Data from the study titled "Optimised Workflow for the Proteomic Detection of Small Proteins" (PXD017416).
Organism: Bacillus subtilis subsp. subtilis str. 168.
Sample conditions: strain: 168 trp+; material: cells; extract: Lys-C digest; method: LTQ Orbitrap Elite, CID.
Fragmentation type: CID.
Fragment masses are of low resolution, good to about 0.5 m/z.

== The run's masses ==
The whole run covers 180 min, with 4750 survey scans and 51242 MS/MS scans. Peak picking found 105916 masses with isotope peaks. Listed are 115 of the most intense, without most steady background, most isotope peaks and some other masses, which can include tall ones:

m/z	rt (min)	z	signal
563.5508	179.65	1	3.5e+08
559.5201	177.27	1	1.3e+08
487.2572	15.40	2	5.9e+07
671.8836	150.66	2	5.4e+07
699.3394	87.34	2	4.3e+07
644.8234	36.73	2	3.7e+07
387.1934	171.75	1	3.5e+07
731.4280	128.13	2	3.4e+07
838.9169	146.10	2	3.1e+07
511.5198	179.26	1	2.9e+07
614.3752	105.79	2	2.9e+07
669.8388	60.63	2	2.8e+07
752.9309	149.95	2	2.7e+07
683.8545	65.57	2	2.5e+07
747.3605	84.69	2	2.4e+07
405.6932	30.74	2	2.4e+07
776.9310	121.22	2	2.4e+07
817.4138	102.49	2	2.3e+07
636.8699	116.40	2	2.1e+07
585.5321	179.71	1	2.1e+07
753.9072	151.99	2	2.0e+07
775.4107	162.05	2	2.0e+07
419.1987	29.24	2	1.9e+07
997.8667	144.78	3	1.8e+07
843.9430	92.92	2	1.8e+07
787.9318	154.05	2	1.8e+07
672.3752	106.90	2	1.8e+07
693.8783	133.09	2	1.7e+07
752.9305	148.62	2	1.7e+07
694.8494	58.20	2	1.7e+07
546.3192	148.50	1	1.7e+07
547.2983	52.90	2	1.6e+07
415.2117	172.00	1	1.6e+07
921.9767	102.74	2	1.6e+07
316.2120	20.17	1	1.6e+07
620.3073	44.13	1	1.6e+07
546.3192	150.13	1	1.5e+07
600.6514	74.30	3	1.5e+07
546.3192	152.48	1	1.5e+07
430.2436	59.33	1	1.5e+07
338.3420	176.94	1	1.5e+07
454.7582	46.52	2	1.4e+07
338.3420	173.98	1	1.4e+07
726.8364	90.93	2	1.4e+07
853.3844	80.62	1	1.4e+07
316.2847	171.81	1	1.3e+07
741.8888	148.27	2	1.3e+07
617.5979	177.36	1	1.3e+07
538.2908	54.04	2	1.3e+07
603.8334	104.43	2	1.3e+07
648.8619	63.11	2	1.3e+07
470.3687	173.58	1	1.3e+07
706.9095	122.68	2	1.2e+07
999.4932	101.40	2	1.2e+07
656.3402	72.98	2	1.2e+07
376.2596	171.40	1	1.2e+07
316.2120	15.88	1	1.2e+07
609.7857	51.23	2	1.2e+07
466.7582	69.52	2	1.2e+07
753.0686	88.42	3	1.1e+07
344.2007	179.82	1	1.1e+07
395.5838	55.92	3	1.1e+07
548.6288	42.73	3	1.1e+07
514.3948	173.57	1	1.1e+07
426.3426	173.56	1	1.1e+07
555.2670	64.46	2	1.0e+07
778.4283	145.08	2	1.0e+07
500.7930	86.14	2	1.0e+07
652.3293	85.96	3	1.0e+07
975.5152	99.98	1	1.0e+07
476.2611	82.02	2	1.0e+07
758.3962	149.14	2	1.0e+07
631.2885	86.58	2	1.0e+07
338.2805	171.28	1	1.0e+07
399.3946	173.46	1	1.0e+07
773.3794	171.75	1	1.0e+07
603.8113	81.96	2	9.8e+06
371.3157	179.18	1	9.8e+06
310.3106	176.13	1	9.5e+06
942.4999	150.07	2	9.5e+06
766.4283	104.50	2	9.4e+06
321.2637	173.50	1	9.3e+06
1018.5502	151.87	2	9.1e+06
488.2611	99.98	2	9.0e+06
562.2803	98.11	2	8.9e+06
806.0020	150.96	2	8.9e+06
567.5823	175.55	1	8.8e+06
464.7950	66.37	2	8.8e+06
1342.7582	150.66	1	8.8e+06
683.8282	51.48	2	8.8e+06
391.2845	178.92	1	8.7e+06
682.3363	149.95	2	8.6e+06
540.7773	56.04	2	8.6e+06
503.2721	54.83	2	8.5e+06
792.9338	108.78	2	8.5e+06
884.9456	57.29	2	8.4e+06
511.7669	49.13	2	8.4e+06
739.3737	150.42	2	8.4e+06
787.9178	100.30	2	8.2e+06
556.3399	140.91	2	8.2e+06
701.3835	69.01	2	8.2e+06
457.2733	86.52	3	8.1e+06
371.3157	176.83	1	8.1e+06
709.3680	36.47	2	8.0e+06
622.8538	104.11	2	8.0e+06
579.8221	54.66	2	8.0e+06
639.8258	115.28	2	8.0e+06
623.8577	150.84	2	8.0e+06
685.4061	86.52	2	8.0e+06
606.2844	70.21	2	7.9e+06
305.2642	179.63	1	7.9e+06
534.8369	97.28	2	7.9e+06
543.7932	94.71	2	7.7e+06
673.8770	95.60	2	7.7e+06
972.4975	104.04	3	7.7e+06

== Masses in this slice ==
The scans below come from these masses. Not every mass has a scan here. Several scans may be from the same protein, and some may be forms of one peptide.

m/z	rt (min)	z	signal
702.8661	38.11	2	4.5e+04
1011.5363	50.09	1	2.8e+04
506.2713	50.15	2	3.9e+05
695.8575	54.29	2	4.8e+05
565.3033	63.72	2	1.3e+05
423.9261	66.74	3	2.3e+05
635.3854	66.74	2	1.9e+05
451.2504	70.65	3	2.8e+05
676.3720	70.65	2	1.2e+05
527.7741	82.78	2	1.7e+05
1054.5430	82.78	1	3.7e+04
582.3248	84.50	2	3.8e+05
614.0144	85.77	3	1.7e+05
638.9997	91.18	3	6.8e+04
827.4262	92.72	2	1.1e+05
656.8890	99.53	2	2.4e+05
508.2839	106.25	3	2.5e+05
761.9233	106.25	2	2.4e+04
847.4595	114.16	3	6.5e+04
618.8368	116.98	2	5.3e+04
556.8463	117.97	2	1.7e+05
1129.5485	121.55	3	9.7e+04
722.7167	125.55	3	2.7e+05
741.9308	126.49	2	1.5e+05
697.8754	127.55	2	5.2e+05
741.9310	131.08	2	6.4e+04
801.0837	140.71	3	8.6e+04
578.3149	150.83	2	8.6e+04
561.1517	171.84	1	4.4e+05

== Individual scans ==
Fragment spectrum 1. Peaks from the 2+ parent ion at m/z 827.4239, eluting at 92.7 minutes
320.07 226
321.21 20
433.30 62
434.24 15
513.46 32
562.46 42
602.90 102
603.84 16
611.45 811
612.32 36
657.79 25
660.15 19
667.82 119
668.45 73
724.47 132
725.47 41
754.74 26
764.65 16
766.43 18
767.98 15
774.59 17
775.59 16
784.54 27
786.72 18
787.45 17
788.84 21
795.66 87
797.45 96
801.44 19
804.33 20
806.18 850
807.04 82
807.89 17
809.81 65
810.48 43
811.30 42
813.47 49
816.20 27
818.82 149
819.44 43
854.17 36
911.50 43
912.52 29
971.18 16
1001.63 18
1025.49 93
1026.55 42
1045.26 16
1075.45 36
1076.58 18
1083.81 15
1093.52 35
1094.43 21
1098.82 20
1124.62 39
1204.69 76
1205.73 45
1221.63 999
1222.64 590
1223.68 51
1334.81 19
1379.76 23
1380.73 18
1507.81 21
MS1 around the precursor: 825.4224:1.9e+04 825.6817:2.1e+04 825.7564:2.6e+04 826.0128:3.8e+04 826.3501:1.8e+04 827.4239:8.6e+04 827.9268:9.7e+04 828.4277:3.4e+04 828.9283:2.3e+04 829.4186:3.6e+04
Explained peaks:
- 562.46: y4
- 1025.49: y8
- 513.46: y8++
- 1124.62: y9
- 1221.63: y10
- 667.82: y11++
- 724.47: y12++
- 320.07: b2
- 433.30: b3
- 1379.76: b11
- 1507.81: b12
- 1204.69: y10-NH3
- 1075.45: b9-NH3
- 611.45: y10++ or b5-H2O
- 434.24: b3 isotope
- 1026.55: y8 isotope
- 1076.58: b9-NH3 isotope
- 1205.73: y10-NH3 isotope
- 1222.64: y10 isotope
- 1380.73: b11 isotope
Putative IDs:
1. (carb)-YLIPVNGEYRMQK | 80%
2. another sequence or form | 20%
Source protein: Ribonuclease J2 (rnjB, O31760), if the peptide is right

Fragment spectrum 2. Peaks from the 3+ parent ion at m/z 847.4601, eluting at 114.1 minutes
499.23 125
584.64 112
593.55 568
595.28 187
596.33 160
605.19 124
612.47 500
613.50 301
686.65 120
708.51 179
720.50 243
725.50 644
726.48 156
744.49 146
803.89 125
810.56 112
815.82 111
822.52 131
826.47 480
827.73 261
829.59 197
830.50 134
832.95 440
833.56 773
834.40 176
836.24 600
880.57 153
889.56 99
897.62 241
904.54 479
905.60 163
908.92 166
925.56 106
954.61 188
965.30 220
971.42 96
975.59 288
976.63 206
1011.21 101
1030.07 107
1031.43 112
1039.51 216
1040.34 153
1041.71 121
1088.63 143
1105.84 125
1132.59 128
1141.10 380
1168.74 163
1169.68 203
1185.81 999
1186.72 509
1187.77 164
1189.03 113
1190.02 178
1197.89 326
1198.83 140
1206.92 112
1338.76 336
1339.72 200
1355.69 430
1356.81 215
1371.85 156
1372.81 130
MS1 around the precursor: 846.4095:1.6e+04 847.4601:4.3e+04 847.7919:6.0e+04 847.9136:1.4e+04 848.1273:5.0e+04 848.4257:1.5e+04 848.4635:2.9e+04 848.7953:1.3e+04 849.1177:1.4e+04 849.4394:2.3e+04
Explained peaks:
- 720.50: y6
- 833.56: y7
- 904.54: y8
- 975.59: y9
- 1088.63: y10
- 1185.81: y11
- 593.55: y11++
- 1371.85: y13
- 686.65: y13++
- 822.52: y16++
- 965.30: y19++
- 499.23: b4
- 612.47: b5
- 725.50: b6
- 826.47: b7
- 897.62: b8
- 954.61: b9
- 1041.71: b10
- 1169.68: b11
- 1355.69: b13
- 1141.10: b22++
- 1197.89: b23++
- 1168.74: y11-NH3
- 708.51: b6-NH3
- 880.57: b8-NH3
- 726.48: b6 isotope
- 834.40: y7 isotope
- 905.60: y8 isotope
- 976.63: y9 isotope
- 1186.72: y11 isotope
- 1356.81: b13 isotope
- 1372.81: y13 isotope
Putative IDs:
1. (carb)-REVAIITAGSQGEPLAALTRMANK | 75%
2. another sequence or form | 25%
Source protein: Ribonuclease J2 (rnjB, O31760), if the peptide is right

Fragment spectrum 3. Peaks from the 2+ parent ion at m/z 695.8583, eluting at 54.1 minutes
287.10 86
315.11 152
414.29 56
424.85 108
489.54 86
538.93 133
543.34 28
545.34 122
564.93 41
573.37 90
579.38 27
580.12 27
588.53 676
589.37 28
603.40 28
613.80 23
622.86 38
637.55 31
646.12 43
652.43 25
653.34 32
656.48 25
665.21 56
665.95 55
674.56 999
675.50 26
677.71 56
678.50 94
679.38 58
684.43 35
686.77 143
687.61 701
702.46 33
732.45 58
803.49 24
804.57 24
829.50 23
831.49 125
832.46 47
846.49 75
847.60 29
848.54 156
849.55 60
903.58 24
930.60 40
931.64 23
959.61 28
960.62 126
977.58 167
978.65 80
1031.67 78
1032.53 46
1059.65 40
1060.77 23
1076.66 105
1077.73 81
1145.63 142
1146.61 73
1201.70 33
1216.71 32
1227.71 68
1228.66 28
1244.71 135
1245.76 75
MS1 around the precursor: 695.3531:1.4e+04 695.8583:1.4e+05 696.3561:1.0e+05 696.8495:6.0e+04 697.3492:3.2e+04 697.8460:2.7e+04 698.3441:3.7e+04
Explained peaks:
- 545.34: y5
- 848.54: y7
- 424.85: y7++
- 977.58: y8
- 489.54: y8++
- 1076.66: y9
- 538.93: y9++
- 588.53: y10++
- 315.11: b3
- 414.29: b4
- 543.34: b5
- 846.49: b7
- 903.58: b8
- 1031.67: b9
- 1145.63: b10
- 573.37: b10++
- 1244.71: b11
- 684.43: y6-NH3
- 831.49: y7-NH3
- 959.61: y8-H2O
- 960.62: y8-NH3
- 1059.65: y9-NH3
- 829.50: b7-NH3
- 1227.71: b11-NH3
- 287.10: a3
- 1216.71: a11
- 686.77: prec-H2O++
- 832.46: y7-NH3 isotope
- 847.60: b7 isotope
- 849.55: y7 isotope
- 978.65: y8 isotope
- 1032.53: b9 isotope
- 1060.77: y9-NH3 isotope
- 1077.73: y9 isotope
- 1146.61: b10 isotope
- 1228.66: b11-NH3 isotope
- 1245.76: b11 isotope
Putative IDs:
1. (carb)-GDVVEFRGQNVK | 85%
2. another sequence or form | 15%
Source protein: Ribonuclease J2 (rnjB, O31760)

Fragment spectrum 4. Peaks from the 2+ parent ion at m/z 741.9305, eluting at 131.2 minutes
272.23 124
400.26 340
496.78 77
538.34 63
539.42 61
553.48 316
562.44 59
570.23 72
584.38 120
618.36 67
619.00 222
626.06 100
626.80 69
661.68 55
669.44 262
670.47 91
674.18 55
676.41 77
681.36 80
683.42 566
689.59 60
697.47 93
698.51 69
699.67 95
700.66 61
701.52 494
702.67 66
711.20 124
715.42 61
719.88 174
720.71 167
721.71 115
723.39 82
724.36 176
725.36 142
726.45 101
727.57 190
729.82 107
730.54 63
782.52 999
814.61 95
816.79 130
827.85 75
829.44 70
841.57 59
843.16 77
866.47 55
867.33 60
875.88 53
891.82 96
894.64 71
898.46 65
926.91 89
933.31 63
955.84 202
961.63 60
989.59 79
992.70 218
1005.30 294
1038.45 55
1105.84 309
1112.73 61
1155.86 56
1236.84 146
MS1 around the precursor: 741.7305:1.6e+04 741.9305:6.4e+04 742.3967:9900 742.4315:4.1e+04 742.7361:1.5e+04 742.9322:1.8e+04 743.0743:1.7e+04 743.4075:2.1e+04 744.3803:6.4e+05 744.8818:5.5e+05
Explained peaks:
- 701.52: y6
- 814.61: y7
- 1155.86: y10
- 669.44: b5
- 782.52: b6
- 992.70: b8
- 1105.84: b9
- 553.48: b9++
- 1236.84: b10
- 619.00: b10++
- 538.34: b4-H2O
- 683.42: b11++ or y6-H2O
- 670.47: b5 isotope
- 702.67: y6 isotope
Putative IDs:
1. (carb)-RKPMIIPIIMEV | 80%
2. another sequence or form | 20%
Source protein: Ribonuclease J2 (rnjB, O31760), if the peptide is right

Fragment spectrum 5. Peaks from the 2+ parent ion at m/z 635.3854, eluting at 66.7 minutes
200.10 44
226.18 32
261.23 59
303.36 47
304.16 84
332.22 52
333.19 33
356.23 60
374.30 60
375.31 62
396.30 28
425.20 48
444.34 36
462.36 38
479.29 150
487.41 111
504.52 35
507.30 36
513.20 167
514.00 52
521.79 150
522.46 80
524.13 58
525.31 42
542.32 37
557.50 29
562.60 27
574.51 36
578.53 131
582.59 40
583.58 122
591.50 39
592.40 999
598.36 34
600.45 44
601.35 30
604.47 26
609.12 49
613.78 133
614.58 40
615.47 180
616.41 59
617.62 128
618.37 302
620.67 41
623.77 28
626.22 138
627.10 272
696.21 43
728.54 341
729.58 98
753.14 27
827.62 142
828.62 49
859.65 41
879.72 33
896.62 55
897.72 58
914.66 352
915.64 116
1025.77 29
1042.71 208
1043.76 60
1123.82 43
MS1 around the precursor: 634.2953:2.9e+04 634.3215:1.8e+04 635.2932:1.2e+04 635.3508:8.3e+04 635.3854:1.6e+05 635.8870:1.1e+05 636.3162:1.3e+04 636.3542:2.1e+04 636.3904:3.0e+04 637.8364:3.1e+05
Explained peaks:
- 303.36: y2
- 374.30: y3
- 487.41: y4
- 615.47: y5
- 728.54: y6
- 827.62: y7
- 914.66: y8
- 1042.71: y9
- 521.79: y9++
- 578.53: y10++
- 356.23: b3
- 542.32: b5
- 1123.82: b10
- 598.36: y5-NH3
- 1025.77: y9-NH3
- 425.20: b4-H2O
- 626.22: prec-H2O++
- 616.41: y5 isotope
- 729.58: y6 isotope
- 828.62: y7 isotope
- 915.64: y8 isotope
- 1043.76: y9 isotope
Putative IDs:
1. NLQSVLQLARK | 99%
Source protein: Ribonuclease J2 (rnjB, O31760)

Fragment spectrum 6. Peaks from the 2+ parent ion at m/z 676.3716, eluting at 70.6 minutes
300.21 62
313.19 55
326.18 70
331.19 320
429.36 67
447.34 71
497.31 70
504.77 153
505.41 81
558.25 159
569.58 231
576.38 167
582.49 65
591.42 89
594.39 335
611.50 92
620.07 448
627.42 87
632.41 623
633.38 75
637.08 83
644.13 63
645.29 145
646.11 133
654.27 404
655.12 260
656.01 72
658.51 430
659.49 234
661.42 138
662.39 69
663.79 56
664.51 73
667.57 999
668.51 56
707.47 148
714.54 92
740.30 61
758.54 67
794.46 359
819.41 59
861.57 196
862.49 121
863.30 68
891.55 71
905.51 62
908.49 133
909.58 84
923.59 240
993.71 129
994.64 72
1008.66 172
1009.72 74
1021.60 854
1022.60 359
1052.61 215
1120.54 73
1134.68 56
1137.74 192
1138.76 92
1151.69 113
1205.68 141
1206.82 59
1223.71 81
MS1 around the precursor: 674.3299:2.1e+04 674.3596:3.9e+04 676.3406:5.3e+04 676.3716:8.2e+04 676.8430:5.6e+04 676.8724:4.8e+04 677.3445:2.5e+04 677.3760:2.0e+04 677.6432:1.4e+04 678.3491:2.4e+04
Explained peaks:
- 331.19: y3
- 558.25: y5
- 714.54: y6
- 861.57: y7
- 1008.66: y8
- 504.77: y8++
- 1137.74: y9
- 569.58: y9++
- 620.07: y10++
- 794.46: b6
- 908.49: b7
- 1021.60: b8
- 1205.68: b10
- 313.19: y3-H2O
- 1120.54: y9-NH3
- 326.18: b3-H2O
- 891.55: b7-NH3
- 667.57: prec-H2O++
- 862.49: y7 isotope
- 909.58: b7 isotope
- 1009.72: y8 isotope
- 1022.60: b8 isotope
- 1138.76: y9 isotope
- 1206.82: b10 isotope
Putative IDs:
1. ITEFFRNLPSK | 99%
Source protein: Uncharacterized protein YhfH (yhfH, O07606)

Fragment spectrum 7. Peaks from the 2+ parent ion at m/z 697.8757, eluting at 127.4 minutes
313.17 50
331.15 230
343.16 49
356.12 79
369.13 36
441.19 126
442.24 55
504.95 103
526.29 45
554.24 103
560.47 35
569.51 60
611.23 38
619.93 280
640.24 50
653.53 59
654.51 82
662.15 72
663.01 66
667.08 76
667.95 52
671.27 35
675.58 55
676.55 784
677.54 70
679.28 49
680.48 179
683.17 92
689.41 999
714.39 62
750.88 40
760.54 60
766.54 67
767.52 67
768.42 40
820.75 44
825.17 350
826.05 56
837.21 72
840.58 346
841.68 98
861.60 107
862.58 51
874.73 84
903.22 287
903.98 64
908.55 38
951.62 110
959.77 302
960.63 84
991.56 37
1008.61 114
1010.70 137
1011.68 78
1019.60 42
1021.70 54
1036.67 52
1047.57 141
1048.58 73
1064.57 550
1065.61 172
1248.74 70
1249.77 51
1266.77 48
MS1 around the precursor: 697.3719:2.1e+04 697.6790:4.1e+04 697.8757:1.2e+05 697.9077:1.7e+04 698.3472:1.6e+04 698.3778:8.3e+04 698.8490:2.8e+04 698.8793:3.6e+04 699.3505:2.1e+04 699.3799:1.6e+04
Relative to scan 6, the neutral mass is about 43.01 Da heavier. The peaks in common include scan 6's y3, y6, y7, y8, y8++, y9++ and y10++. Shifted by that mass: that scan's b7 to 951.62, b8 to 1064.57, b10 to 1248.74.
Explained peaks:
- 331.15: y3
- 714.39: y6
- 861.60: y7
- 1008.61: y8
- 504.95: y8++
- 569.51: y9++
- 619.93: y10++
- 951.62: b7
- 1064.57: b8
- 1248.74: b10
- 313.17: y3-H2O
- 991.56: y8-NH3
- 369.13: b3-H2O
- 1047.57: b8-NH3
- 1036.67: a8
- 862.58: y7 isotope
- 1048.58: b8-NH3 isotope
- 1065.61: b8 isotope
- 1249.77: b10 isotope
Putative IDs:
1. (carb)-ITEFFRNLPSK | 85%
2. another sequence or form | 15%
Source protein: Uncharacterized protein YhfH (yhfH, O07606)

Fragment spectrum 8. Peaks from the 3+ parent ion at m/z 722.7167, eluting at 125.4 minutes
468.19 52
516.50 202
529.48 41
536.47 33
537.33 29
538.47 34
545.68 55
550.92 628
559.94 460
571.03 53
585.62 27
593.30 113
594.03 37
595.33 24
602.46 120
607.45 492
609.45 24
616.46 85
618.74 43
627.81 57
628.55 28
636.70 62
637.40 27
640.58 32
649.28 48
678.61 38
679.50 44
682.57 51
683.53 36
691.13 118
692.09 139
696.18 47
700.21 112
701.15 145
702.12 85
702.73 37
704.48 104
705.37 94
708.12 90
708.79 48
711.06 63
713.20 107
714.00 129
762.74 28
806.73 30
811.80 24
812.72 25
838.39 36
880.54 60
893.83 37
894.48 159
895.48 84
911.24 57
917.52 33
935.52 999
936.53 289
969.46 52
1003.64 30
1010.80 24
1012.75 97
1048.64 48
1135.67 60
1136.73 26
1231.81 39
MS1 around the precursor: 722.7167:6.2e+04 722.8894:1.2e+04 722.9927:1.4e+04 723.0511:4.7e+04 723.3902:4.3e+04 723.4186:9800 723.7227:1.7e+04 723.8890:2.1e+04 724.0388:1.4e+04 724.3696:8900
Explained peaks:
- 838.39: y8
- 935.52: y9
- 1048.64: y10
- 1135.67: y11
- 1012.75: y18++
- 894.48: b7
- 559.94: b9++
- 1231.81: b10
- 616.46: b10++
- 1010.80: b18++
- 550.92: b9-H2O++
- 607.45: b10-H2O++
- 516.50: b8++ or y10-NH3++
- 936.53: y9 isotope
- 1136.73: y11 isotope
Putative IDs:
1. (carb)-VSFFRTIHSIPDSVGVSFK | 85%
2. another sequence or form | 15%
Source protein: Ribonuclease J2 (rnjB, O31760)

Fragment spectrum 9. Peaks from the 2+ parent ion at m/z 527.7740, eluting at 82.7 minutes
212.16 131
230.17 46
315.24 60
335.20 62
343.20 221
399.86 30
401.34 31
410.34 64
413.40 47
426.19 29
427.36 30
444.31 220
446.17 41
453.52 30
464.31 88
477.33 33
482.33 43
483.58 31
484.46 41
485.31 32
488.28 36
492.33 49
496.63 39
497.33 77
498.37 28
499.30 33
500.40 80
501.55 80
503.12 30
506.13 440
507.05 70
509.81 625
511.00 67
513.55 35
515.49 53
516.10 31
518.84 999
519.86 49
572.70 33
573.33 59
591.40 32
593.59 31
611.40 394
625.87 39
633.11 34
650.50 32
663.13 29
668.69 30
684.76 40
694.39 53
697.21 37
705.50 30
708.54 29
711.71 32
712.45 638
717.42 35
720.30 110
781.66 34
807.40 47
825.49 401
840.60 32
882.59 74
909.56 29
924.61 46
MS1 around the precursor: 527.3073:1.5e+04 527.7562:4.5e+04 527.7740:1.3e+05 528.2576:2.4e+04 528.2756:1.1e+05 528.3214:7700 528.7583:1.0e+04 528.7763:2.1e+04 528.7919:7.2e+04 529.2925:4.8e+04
Explained peaks:
- 335.20: y3
- 464.31: y4
- 611.40: y5
- 712.45: y6
- 825.49: y7
- 924.61: y8
- 343.20: b3
- 444.31: b4
- 591.40: b5
- 720.30: b6
- 807.40: b7
- 694.39: y6-H2O
- 212.16: b2-H2O
- 426.19: b4-H2O
- 573.33: b5-H2O
- 315.24: a3
- 518.84: prec-H2O++
Putative IDs:
1. (carb)-SVITFESTK | 85%
2. another sequence or form | 15%
Source protein: Ribonuclease J2 (rnjB, O31760)

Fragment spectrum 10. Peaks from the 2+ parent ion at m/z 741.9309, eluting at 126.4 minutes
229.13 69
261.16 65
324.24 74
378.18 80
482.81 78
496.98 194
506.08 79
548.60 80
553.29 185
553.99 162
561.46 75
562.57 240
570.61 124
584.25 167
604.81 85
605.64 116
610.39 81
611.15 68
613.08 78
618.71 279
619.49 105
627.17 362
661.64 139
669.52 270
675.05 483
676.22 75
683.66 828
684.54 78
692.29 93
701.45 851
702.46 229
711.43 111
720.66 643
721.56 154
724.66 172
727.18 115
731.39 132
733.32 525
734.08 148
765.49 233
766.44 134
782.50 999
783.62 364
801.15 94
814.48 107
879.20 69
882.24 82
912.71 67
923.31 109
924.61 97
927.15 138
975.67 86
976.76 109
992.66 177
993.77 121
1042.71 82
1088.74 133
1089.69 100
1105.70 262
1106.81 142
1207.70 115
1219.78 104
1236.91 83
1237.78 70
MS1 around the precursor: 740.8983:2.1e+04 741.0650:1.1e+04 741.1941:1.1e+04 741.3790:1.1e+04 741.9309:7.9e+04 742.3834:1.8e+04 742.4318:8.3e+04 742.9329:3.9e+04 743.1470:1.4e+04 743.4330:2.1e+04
Explained peaks:
- 378.18: y3
- 701.45: y6
- 814.48: y7
- 669.52: b5
- 782.50: b6
- 992.66: b8
- 496.98: b8++
- 1105.70: b9
- 1236.91: b10
- 683.66: b11++
- 229.13: y2-H2O
- 765.49: b6-NH3
- 975.67: b8-NH3
- 1088.74: b9-NH3
- 1219.78: b10-NH3
- 733.32: prec-H2O++
- 702.46: y6 isotope
- 766.44: b6-NH3 isotope
- 783.62: b6 isotope
- 993.77: b8 isotope
- 1089.69: b9-NH3 isotope
- 1106.81: b9 isotope
- 1237.78: b10 isotope
Putative IDs:
1. (carb)-RKPMIIPIIMEV | 40%
2. RK(carb)PMIIPIIMEV | 25%
3. another sequence or form | 35%
Same sequence; the site is what is uncertain.
Source protein: Ribonuclease J2 (rnjB, O31760), if the peptide is right

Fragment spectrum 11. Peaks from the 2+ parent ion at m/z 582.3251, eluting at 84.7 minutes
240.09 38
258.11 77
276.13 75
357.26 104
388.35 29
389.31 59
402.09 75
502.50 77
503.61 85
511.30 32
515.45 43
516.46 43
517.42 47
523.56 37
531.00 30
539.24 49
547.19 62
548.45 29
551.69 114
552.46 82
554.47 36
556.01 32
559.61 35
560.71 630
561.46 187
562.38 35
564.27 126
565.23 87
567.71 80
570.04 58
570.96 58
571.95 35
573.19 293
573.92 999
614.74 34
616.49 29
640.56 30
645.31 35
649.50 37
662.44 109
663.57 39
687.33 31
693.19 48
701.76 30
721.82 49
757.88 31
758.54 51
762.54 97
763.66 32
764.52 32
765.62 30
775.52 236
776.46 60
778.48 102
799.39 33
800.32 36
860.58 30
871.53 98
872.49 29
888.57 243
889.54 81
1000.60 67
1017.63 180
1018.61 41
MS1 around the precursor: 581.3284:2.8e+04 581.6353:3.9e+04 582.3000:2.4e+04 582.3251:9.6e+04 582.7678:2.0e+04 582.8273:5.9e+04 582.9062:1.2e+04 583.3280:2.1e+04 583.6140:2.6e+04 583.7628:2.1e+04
Explained peaks:
- 276.13: y2
- 389.31: y3
- 649.50: y5
- 762.54: y6
- 515.45: b4
- 662.44: b5
- 775.52: b6
- 888.57: b7
- 1017.63: b8
- 645.31: b5-NH3
- 758.54: b6-NH3
- 871.53: b7-NH3
- 1000.60: b8-NH3
- 573.19: prec-H2O++
- 663.57: b5 isotope
- 763.66: y6 isotope
- 776.46: b6 isotope
- 872.49: b7-NH3 isotope
- 889.54: b7 isotope
- 1018.61: b8 isotope
Putative IDs:
1. (carb)-RSDIFLIEK | 70%
2. another sequence or form | 30%
Source protein: Ribonuclease J2 (rnjB, O31760), if the peptide is right

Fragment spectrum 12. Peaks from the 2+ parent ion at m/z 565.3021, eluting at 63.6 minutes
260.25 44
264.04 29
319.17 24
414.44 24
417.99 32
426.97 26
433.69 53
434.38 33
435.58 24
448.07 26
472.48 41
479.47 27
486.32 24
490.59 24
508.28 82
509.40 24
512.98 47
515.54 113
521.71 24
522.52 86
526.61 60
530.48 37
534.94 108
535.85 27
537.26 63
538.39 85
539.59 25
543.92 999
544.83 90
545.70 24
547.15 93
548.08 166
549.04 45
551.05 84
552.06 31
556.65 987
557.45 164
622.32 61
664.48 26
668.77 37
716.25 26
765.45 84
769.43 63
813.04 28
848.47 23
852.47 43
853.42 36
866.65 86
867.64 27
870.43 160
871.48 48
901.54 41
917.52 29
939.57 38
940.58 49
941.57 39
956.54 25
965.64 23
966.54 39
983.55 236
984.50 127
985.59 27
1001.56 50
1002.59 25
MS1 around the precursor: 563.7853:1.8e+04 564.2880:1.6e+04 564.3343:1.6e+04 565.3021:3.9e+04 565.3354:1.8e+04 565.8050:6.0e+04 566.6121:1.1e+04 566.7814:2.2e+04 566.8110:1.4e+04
Explained peaks:
- 260.25: y2
- 508.28: y4
- 664.48: y5
- 765.45: y6
- 866.65: y7
- 515.54: y8++
- 264.04: b2
- 622.32: b5
- 769.43: b6
- 870.43: b7
- 983.55: b8
- 848.47: y7-H2O
- 852.47: b7-H2O
- 966.54: b8-NH3
- 556.65: prec-H2O++
- 509.40: y4 isotope
- 867.64: y7 isotope
- 871.48: b7 isotope
- 984.50: b8 isotope
Putative IDs:
1. (carb)-GYTTRFTLK | 85%
2. another sequence or form | 15%
Source protein: Putative gamma-glutamylcyclotransferase YkqA (ykqA, P39759)

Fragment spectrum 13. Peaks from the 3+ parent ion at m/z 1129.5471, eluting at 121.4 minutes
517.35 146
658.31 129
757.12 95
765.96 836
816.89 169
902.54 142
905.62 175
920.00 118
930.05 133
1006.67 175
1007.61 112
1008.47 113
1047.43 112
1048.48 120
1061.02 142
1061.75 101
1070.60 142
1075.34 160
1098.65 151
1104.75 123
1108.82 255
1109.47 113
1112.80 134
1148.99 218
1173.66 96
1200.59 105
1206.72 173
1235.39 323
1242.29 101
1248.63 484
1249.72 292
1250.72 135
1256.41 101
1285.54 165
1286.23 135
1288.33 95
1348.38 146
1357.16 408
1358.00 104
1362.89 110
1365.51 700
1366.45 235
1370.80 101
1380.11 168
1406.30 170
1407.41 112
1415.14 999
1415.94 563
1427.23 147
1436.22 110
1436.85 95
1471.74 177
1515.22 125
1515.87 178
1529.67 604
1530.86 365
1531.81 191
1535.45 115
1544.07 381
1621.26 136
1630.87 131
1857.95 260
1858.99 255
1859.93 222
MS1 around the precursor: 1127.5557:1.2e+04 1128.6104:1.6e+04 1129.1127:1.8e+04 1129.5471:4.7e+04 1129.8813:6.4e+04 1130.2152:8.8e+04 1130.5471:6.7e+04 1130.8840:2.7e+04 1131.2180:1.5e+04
Explained peaks:
- 517.35: y5
- 905.62: y8
- 1006.67: y9
- 1248.63: y11
- 1529.67: y14
- 1630.87: y15
- 1075.34: y19++
- 1148.99: y20++
- 1285.54: y23++
- 1365.51: y24++
- 1415.14: y25++
- 1515.22: y27++
- 658.31: b7
- 1857.95: b17
- 1007.61: y9 isotope
- 1249.72: y11 isotope
- 1530.86: y14 isotope
- 1858.99: b17 isotope
Putative IDs:
1. TSLGSIVC(cam)TGDFKFDQTPALNQTC(cam)DIGEIAK | 90%
Source protein: Ribonuclease J2 (rnjB, O31760)

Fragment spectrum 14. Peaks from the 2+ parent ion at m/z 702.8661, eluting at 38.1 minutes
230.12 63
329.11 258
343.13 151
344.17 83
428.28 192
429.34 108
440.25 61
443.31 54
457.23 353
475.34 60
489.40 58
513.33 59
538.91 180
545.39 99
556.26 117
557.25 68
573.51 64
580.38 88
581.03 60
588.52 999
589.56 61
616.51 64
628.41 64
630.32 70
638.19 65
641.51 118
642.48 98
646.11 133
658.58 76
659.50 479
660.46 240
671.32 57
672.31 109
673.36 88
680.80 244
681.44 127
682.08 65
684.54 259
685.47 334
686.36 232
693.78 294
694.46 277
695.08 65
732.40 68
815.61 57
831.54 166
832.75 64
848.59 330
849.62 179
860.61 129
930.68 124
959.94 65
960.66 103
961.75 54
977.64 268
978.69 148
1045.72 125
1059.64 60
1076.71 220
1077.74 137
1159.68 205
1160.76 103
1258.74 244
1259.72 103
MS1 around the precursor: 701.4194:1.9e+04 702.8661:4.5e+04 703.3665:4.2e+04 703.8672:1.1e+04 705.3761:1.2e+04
Relative to scan 3, this peptide measures about 14.02 Da heavier. Recurring here: scan 3's y5, y7, y8, y8++, y9, y9++ and y10++. Shifted by that mass: scan 3's b3 to 329.11, b4 to 428.28, b7 to 860.61, b9 to 1045.72, b10 to 1159.68.
Explained peaks:
- 545.39: y5
- 848.59: y7
- 977.64: y8
- 489.40: y8++
- 1076.71: y9
- 538.91: y9++
- 588.52: y10++
- 646.11: y11++
- 230.12: b2
- 329.11: b3
- 428.28: b4
- 860.61: b7
- 1045.72: b9
- 1159.68: b10
- 1258.74: b11
- 684.54: y6-NH3
- 831.54: y7-NH3
- 960.66: y8-NH3
- 1059.64: y9-NH3
- 693.78: prec-H2O++
- 849.62: y7 isotope
- 961.75: y8-NH3 isotope
- 978.69: y8 isotope
- 1077.74: y9 isotope
- 1160.76: b10 isotope
- 1259.72: b11 isotope
Putative IDs:
1. (cam)-GDVVEFRGQNVK | 85%
2. another sequence or form | 15%
Source protein: Ribonuclease J2 (rnjB, O31760)

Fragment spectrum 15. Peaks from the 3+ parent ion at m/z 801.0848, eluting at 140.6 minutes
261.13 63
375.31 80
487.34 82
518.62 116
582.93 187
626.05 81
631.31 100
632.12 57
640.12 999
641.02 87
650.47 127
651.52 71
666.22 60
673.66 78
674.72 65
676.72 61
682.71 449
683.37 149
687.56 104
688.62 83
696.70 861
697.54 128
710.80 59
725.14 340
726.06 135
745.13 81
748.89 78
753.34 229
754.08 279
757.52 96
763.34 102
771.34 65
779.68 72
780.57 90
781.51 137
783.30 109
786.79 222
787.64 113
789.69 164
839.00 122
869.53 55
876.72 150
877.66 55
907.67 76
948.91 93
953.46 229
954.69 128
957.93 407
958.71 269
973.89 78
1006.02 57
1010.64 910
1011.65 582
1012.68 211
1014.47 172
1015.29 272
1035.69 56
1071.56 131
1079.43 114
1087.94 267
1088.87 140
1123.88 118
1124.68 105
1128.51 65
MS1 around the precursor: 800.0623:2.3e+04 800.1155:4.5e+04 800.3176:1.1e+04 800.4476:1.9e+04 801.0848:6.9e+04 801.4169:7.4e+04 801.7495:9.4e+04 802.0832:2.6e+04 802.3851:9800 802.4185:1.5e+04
Explained peaks:
- 261.13: y2
- 487.34: y4
- 650.47: y5
- 953.46: y8
- 1010.64: y9
- 1087.94: y19++
- 763.34: y20+++
- 375.31: b3
- 783.30: b7
- 582.93: b10++
- 640.12: b11++
- 696.70: b12++
- 725.14: b13++
- 753.34: b14++
- 876.72: b16++
- 957.93: b17++ or y17++
- 1014.47: b18++ or y18++
- 651.52: y5 isotope
- 1011.65: y9 isotope
Putative IDs:
1. (carb)-AIFLTHGHDENIGGVFYLLNK | 75%
2. another sequence or form | 25%
Source protein: Ribonuclease J2 (rnjB, O31760), if the peptide is right

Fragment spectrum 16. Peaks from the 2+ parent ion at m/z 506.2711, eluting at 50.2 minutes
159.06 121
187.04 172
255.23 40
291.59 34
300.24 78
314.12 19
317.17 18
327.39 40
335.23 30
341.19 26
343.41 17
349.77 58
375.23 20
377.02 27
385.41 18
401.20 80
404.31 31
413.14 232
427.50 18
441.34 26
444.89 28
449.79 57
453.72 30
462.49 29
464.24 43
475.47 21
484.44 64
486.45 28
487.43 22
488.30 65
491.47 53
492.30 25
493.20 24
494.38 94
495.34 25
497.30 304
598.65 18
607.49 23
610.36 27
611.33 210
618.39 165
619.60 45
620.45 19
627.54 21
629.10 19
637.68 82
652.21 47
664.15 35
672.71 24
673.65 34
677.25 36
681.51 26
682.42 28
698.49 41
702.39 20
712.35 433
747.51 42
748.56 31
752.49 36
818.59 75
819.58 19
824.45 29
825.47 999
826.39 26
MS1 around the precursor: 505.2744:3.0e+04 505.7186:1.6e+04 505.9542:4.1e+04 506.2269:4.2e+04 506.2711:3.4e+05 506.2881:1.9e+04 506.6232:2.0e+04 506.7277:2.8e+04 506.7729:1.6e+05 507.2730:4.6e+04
Against scan 9, this peptide measures about 43.01 Da lighter. The peaks in common include scan 9's y3, y4, y5, y6 and y7. Shifted by that mass: scan 9's b3 to 300.24, b4 to 401.20, b6 to 677.25.
Explained peaks:
- 335.23: y3
- 464.24: y4
- 611.33: y5
- 712.35: y6
- 825.47: y7
- 413.14: y7++
- 187.04: b2
- 300.24: b3
- 401.20: b4
- 677.25: b6
- 159.06: a2
- 497.30: prec-H2O++
- 826.39: y7 isotope
Putative IDs:
1. SVITFESTK | 99%
Source protein: Ribonuclease J2 (rnjB, O31760)

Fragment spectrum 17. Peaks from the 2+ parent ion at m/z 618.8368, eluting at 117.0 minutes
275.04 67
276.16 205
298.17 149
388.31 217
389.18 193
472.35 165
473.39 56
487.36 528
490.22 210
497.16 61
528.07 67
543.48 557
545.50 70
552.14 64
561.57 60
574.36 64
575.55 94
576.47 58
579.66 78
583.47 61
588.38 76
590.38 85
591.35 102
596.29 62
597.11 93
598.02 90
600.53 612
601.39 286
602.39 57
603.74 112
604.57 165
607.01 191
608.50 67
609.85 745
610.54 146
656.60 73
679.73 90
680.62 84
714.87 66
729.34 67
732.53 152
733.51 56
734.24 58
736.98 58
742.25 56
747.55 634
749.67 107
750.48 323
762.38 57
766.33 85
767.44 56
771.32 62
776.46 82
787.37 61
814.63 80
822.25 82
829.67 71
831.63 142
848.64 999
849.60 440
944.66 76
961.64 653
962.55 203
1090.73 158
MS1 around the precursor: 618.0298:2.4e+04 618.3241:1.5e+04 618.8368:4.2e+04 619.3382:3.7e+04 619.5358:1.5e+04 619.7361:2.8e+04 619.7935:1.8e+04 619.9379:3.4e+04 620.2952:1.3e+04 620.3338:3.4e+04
Explained peaks:
- 388.31: y3
- 487.36: y4
- 600.53: y5
- 747.55: y6
- 848.64: y7
- 961.64: y8
- 561.57: y9++
- 276.16: b2
- 389.18: b3
- 490.22: b4
- 750.48: b6
- 1090.73: b9
- 583.47: y5-NH3
- 472.35: b4-H2O or y8-H2O++
- 609.85: prec-H2O++
- 601.39: y5 isotope
- 849.60: y7 isotope
Putative IDs:
1. DC(cam)LTFLVLQK | 99%
Source protein: Putative gamma-glutamylcyclotransferase YkqA (ykqA, P39759)

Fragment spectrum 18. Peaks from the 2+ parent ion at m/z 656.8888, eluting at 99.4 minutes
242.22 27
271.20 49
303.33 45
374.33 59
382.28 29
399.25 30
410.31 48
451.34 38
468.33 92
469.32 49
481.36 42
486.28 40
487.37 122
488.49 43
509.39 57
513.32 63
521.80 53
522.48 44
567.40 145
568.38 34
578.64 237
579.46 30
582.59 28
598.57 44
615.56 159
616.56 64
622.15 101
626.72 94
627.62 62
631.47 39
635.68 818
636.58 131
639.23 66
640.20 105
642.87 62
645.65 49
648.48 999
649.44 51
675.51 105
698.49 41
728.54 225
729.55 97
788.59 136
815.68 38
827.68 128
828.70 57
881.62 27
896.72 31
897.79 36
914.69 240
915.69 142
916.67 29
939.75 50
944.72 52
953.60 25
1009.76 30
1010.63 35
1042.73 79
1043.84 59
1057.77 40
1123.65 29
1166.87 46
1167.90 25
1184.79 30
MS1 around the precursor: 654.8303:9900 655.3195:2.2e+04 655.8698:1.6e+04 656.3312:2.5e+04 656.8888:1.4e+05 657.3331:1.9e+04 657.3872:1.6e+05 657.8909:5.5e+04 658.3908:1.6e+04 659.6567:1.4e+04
Compared with scan 5, the neutral mass is about 43.01 Da heavier. Shared peaks include scan 5's y3, y4, y5, y6, y7, y8, y9 and y10++. Moved by the same mass: scan 5's b3 to 399.25, b10 to 1166.87.
Explained peaks:
- 303.33: y2
- 374.33: y3
- 487.37: y4
- 615.56: y5
- 728.54: y6
- 827.68: y7
- 914.69: y8
- 1042.73: y9
- 578.64: y10++
- 271.20: b2
- 399.25: b3
- 486.28: b4
- 698.49: b6
- 939.75: b8
- 1010.63: b9
- 1166.87: b10
- 896.72: y8-H2O
- 382.28: b3-NH3
- 468.33: b4-H2O
- 567.40: b5-H2O
- 488.49: y4 isotope
- 616.56: y5 isotope
- 729.55: y6 isotope
- 828.70: y7 isotope
- 915.69: y8 isotope
- 1043.84: y9 isotope
- 1167.90: b10 isotope
Putative IDs:
1. (carb)-NLQSVLQLARK | 90%
Source protein: Ribonuclease J2 (rnjB, O31760)

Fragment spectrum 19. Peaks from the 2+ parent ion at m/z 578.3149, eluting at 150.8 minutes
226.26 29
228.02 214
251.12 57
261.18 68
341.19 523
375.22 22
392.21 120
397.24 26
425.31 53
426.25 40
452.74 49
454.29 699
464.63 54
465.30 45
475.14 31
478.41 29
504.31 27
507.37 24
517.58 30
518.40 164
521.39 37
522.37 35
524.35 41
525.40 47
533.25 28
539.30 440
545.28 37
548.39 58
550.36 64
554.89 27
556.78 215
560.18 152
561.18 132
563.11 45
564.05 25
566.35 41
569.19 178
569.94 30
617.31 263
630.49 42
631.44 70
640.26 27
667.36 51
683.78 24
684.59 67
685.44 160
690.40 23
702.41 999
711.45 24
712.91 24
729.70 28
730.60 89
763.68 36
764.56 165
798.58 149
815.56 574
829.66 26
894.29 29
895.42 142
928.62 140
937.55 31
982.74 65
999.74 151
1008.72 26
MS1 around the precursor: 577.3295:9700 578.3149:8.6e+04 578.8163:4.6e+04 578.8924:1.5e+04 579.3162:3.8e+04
Explained peaks:
- 261.18: y2
- 392.21: y3
- 539.30: y4
- 702.41: y5
- 815.56: y6
- 928.62: y7
- 999.74: y8
- 228.02: b2
- 341.19: b3
- 454.29: b4
- 617.31: b5
- 764.56: b6
- 895.42: b7
- 375.22: y3-NH3
- 685.44: y5-NH3
- 569.19: prec-H2O++
Putative IDs:
1. (carb)-IALIYFMNK | 90%
Source protein: Putative gamma-glutamylcyclotransferase YkqA (ykqA, P39759)

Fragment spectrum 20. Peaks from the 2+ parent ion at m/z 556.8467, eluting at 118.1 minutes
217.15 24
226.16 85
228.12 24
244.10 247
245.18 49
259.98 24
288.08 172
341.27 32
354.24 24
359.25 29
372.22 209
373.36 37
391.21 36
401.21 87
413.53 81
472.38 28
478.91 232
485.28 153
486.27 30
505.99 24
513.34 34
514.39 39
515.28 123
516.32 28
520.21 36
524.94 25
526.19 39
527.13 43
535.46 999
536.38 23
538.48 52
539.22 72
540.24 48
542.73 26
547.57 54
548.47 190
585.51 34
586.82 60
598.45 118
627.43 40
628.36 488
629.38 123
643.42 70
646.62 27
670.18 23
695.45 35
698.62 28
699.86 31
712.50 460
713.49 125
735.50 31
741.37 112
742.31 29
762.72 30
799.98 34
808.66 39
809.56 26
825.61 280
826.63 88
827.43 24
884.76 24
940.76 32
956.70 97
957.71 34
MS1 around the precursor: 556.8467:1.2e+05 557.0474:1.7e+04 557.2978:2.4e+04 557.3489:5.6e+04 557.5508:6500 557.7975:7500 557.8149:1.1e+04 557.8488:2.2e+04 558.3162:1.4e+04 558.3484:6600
Explained peaks:
- 244.10: y2
- 372.22: y3
- 485.28: y4
- 598.45: y5
- 712.50: y6
- 825.61: y7
- 413.53: y7++
- 956.70: y8
- 478.91: y8++
- 288.08: b2
- 401.21: b3
- 515.28: b4
- 628.36: b5
- 741.37: b6
- 226.16: y2-H2O
- 354.24: y3-H2O
- 695.45: y6-NH3
- 486.27: y4 isotope
- 516.32: b4 isotope
- 629.38: b5 isotope
- 713.49: y6 isotope
- 742.31: b6 isotope
- 826.63: y7 isotope
- 957.71: y8 isotope
Putative IDs:
1. (carb)-LMINLLKPK | 90%
Source protein: Ribonuclease J2 (rnjB, O31760)

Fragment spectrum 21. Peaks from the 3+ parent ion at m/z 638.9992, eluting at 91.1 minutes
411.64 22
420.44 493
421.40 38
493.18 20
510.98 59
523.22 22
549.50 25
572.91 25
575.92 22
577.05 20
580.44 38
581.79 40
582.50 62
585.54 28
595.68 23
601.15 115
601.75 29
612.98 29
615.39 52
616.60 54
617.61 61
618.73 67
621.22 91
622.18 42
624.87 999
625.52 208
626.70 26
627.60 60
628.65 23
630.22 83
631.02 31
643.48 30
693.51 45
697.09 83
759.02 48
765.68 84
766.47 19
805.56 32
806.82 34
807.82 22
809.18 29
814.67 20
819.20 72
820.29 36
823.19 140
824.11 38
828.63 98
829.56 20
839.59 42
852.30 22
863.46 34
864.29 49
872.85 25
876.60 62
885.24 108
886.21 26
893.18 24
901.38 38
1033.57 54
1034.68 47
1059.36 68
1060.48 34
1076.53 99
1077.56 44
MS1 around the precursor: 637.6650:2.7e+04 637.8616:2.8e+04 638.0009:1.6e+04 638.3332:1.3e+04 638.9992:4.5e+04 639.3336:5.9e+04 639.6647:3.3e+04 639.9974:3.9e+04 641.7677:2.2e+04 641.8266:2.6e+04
Explained peaks:
- 643.48: y6
- 839.59: y8
- 420.44: y8++
- 697.09: y12++
- 765.68: y13++
- 823.19: y14++
- 601.15: y16+++
- 523.22: b5
- 1076.53: b9
- 828.63: b15++
- 885.24: b16++
- 625.52: y6-H2O
- 626.70: y6-H2O isotope
- 1077.56: b9 isotope
Putative IDs:
1. (carb)-AGVDHYFQDPVGRAVLK | 80%
2. another sequence or form | 20%
Source protein: Putative gamma-glutamylcyclotransferase YkqA (ykqA, P39759), if the peptide is right

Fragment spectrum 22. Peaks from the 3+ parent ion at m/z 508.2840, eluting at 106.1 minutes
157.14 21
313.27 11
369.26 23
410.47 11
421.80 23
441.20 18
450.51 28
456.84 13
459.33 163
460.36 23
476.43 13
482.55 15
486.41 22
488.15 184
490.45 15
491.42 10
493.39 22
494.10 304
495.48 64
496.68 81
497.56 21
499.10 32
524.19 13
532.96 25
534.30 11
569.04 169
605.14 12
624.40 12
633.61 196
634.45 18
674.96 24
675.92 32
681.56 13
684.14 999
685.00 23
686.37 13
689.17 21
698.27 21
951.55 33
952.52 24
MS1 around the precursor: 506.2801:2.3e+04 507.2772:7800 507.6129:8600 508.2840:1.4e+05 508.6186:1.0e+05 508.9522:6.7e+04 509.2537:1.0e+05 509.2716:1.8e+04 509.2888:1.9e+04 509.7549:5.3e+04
Relative to scan 7, the neutral mass is about 128.09 Da heavier. The peaks in common include scan 7's b7. Shifted by that mass, divided by the ion's charge: scan 7's y3 to 459.33 (y4 here), y8++ to 569.04 (y9++ here), y9++ to 633.61 (y10++ here), y10++ to 684.14 (y11++ here).
Explained peaks:
- 459.33: y4
- 421.80: y7++
- 495.48: y8++
- 569.04: y9++
- 633.61: y10++
- 684.14: y11++
- 157.14: b1
- 951.55: b7
- 532.96: b8++
- 689.17: b11++
- 486.41: y8-H2O++
- 674.96: y11-H2O++
- 369.26: b3-H2O
- 460.36: y4 isotope
- 952.52: b7 isotope
Putative IDs:
1. (carb)-ITEFFRNLPSKK | 90%
Source protein: Uncharacterized protein YhfH (yhfH, O07606)

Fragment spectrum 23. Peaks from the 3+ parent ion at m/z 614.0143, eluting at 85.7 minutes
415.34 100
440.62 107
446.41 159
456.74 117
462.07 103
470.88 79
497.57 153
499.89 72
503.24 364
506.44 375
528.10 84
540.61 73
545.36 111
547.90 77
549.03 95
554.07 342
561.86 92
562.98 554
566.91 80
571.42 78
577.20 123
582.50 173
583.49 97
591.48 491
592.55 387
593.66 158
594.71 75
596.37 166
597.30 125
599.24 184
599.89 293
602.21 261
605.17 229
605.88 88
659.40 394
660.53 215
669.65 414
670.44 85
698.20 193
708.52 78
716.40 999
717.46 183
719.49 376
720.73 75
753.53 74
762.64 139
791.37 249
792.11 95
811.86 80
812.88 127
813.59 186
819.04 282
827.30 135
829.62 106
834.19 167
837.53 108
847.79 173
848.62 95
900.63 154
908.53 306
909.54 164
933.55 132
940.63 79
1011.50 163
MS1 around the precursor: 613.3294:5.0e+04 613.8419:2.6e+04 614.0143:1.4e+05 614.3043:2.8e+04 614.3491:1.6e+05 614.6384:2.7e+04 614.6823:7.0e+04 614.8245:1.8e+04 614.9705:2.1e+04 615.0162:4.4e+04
Explained peaks:
- 446.41: y4
- 503.24: y5
- 602.21: y6
- 659.40: y7
- 716.40: y8
- 829.62: y9
- 415.34: y9++
- 900.63: y10
- 812.88: y16++
- 827.30: b7
- 940.63: b8
- 470.88: b8++
- 1011.50: b9
- 506.44: b9++
- 562.98: b10++
- 591.48: b11++
- 669.65: b13++
- 762.64: b15++
- 819.04: b16++
- 847.79: b17++
- 753.53: b15-H2O++
- 660.53: y7 isotope
- 717.46: y8 isotope
Putative IDs:
1. NTENVRIIALGGVGEIGK | 99%
Source protein: Ribonuclease J2 (rnjB, O31760)

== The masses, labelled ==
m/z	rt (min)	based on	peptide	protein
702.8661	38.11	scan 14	(cam)-GDVVEFRGQNVK	rnjB
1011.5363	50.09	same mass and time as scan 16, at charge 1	SVITFESTK	rnjB
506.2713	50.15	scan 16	SVITFESTK	rnjB
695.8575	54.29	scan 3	(carb)-GDVVEFRGQNVK	rnjB
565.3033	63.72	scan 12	(carb)-GYTTRFTLK	ykqA
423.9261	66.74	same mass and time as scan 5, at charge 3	NLQSVLQLARK	rnjB
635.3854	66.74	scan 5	NLQSVLQLARK	rnjB
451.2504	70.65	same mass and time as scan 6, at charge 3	ITEFFRNLPSK	yhfH
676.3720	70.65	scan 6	ITEFFRNLPSK	yhfH
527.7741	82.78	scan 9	(carb)-SVITFESTK	rnjB
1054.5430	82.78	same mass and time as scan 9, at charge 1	(carb)-SVITFESTK	rnjB
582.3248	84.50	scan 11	(carb)-RSDIFLIEK (uncertain)	rnjB, if the peptide is right
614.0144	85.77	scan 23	NTENVRIIALGGVGEIGK	rnjB
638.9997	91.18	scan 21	(carb)-AGVDHYFQDPVGRAVLK (uncertain)	ykqA, if the peptide is right
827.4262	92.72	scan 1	(carb)-YLIPVNGEYRMQK (uncertain)	rnjB, if the peptide is right
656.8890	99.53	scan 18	(carb)-NLQSVLQLARK	rnjB
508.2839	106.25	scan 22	(carb)-ITEFFRNLPSKK	yhfH
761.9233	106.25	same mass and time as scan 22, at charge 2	(carb)-ITEFFRNLPSKK	yhfH
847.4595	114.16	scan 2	(carb)-REVAIITAGSQGEPLAALTRMANK (uncertain)	rnjB, if the peptide is right
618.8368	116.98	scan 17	DC(cam)LTFLVLQK	ykqA
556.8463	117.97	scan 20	(carb)-LMINLLKPK	rnjB
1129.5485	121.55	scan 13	TSLGSIVC(cam)TGDFKFDQTPALNQTC(cam)DIGEIAK	rnjB
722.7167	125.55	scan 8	(carb)-VSFFRTIHSIPDSVGVSFK	rnjB
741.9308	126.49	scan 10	(carb)-RKPMIIPIIMEV (only a guess)	rnjB, if the peptide is right
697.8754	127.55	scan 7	(carb)-ITEFFRNLPSK	yhfH
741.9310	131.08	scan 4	(carb)-RKPMIIPIIMEV (uncertain)	rnjB, if the peptide is right
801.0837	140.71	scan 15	(carb)-AIFLTHGHDENIGGVFYLLNK (uncertain)	rnjB, if the peptide is right
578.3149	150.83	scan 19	(carb)-IALIYFMNK	ykqA
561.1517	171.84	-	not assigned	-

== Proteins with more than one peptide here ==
- Scans 3, 5, 8, 9, 13, 14, 16, 18, 20 and 23: 7 peptides of Ribonuclease J2 (rnjB, O31760). These scans cover residues 5-22, 126-184, 259-269, 376-384 and 419-430 of its 555 residues. Scans 1, 2, 4, 10, 11 and 15 may belong here too.
- Scans 6, 7 and 22: 2 peptides of Uncharacterized protein YhfH (yhfH, O07606). These scans cover residues 7-18 of its 46 residues.
- Scans 12, 17 and 19: 3 peptides of Putative gamma-glutamylcyclotransferase YkqA (ykqA, P39759). These scans cover residues 93-101, 162-170 and 228-237 of its 277 residues. Scan 21 may belong here too.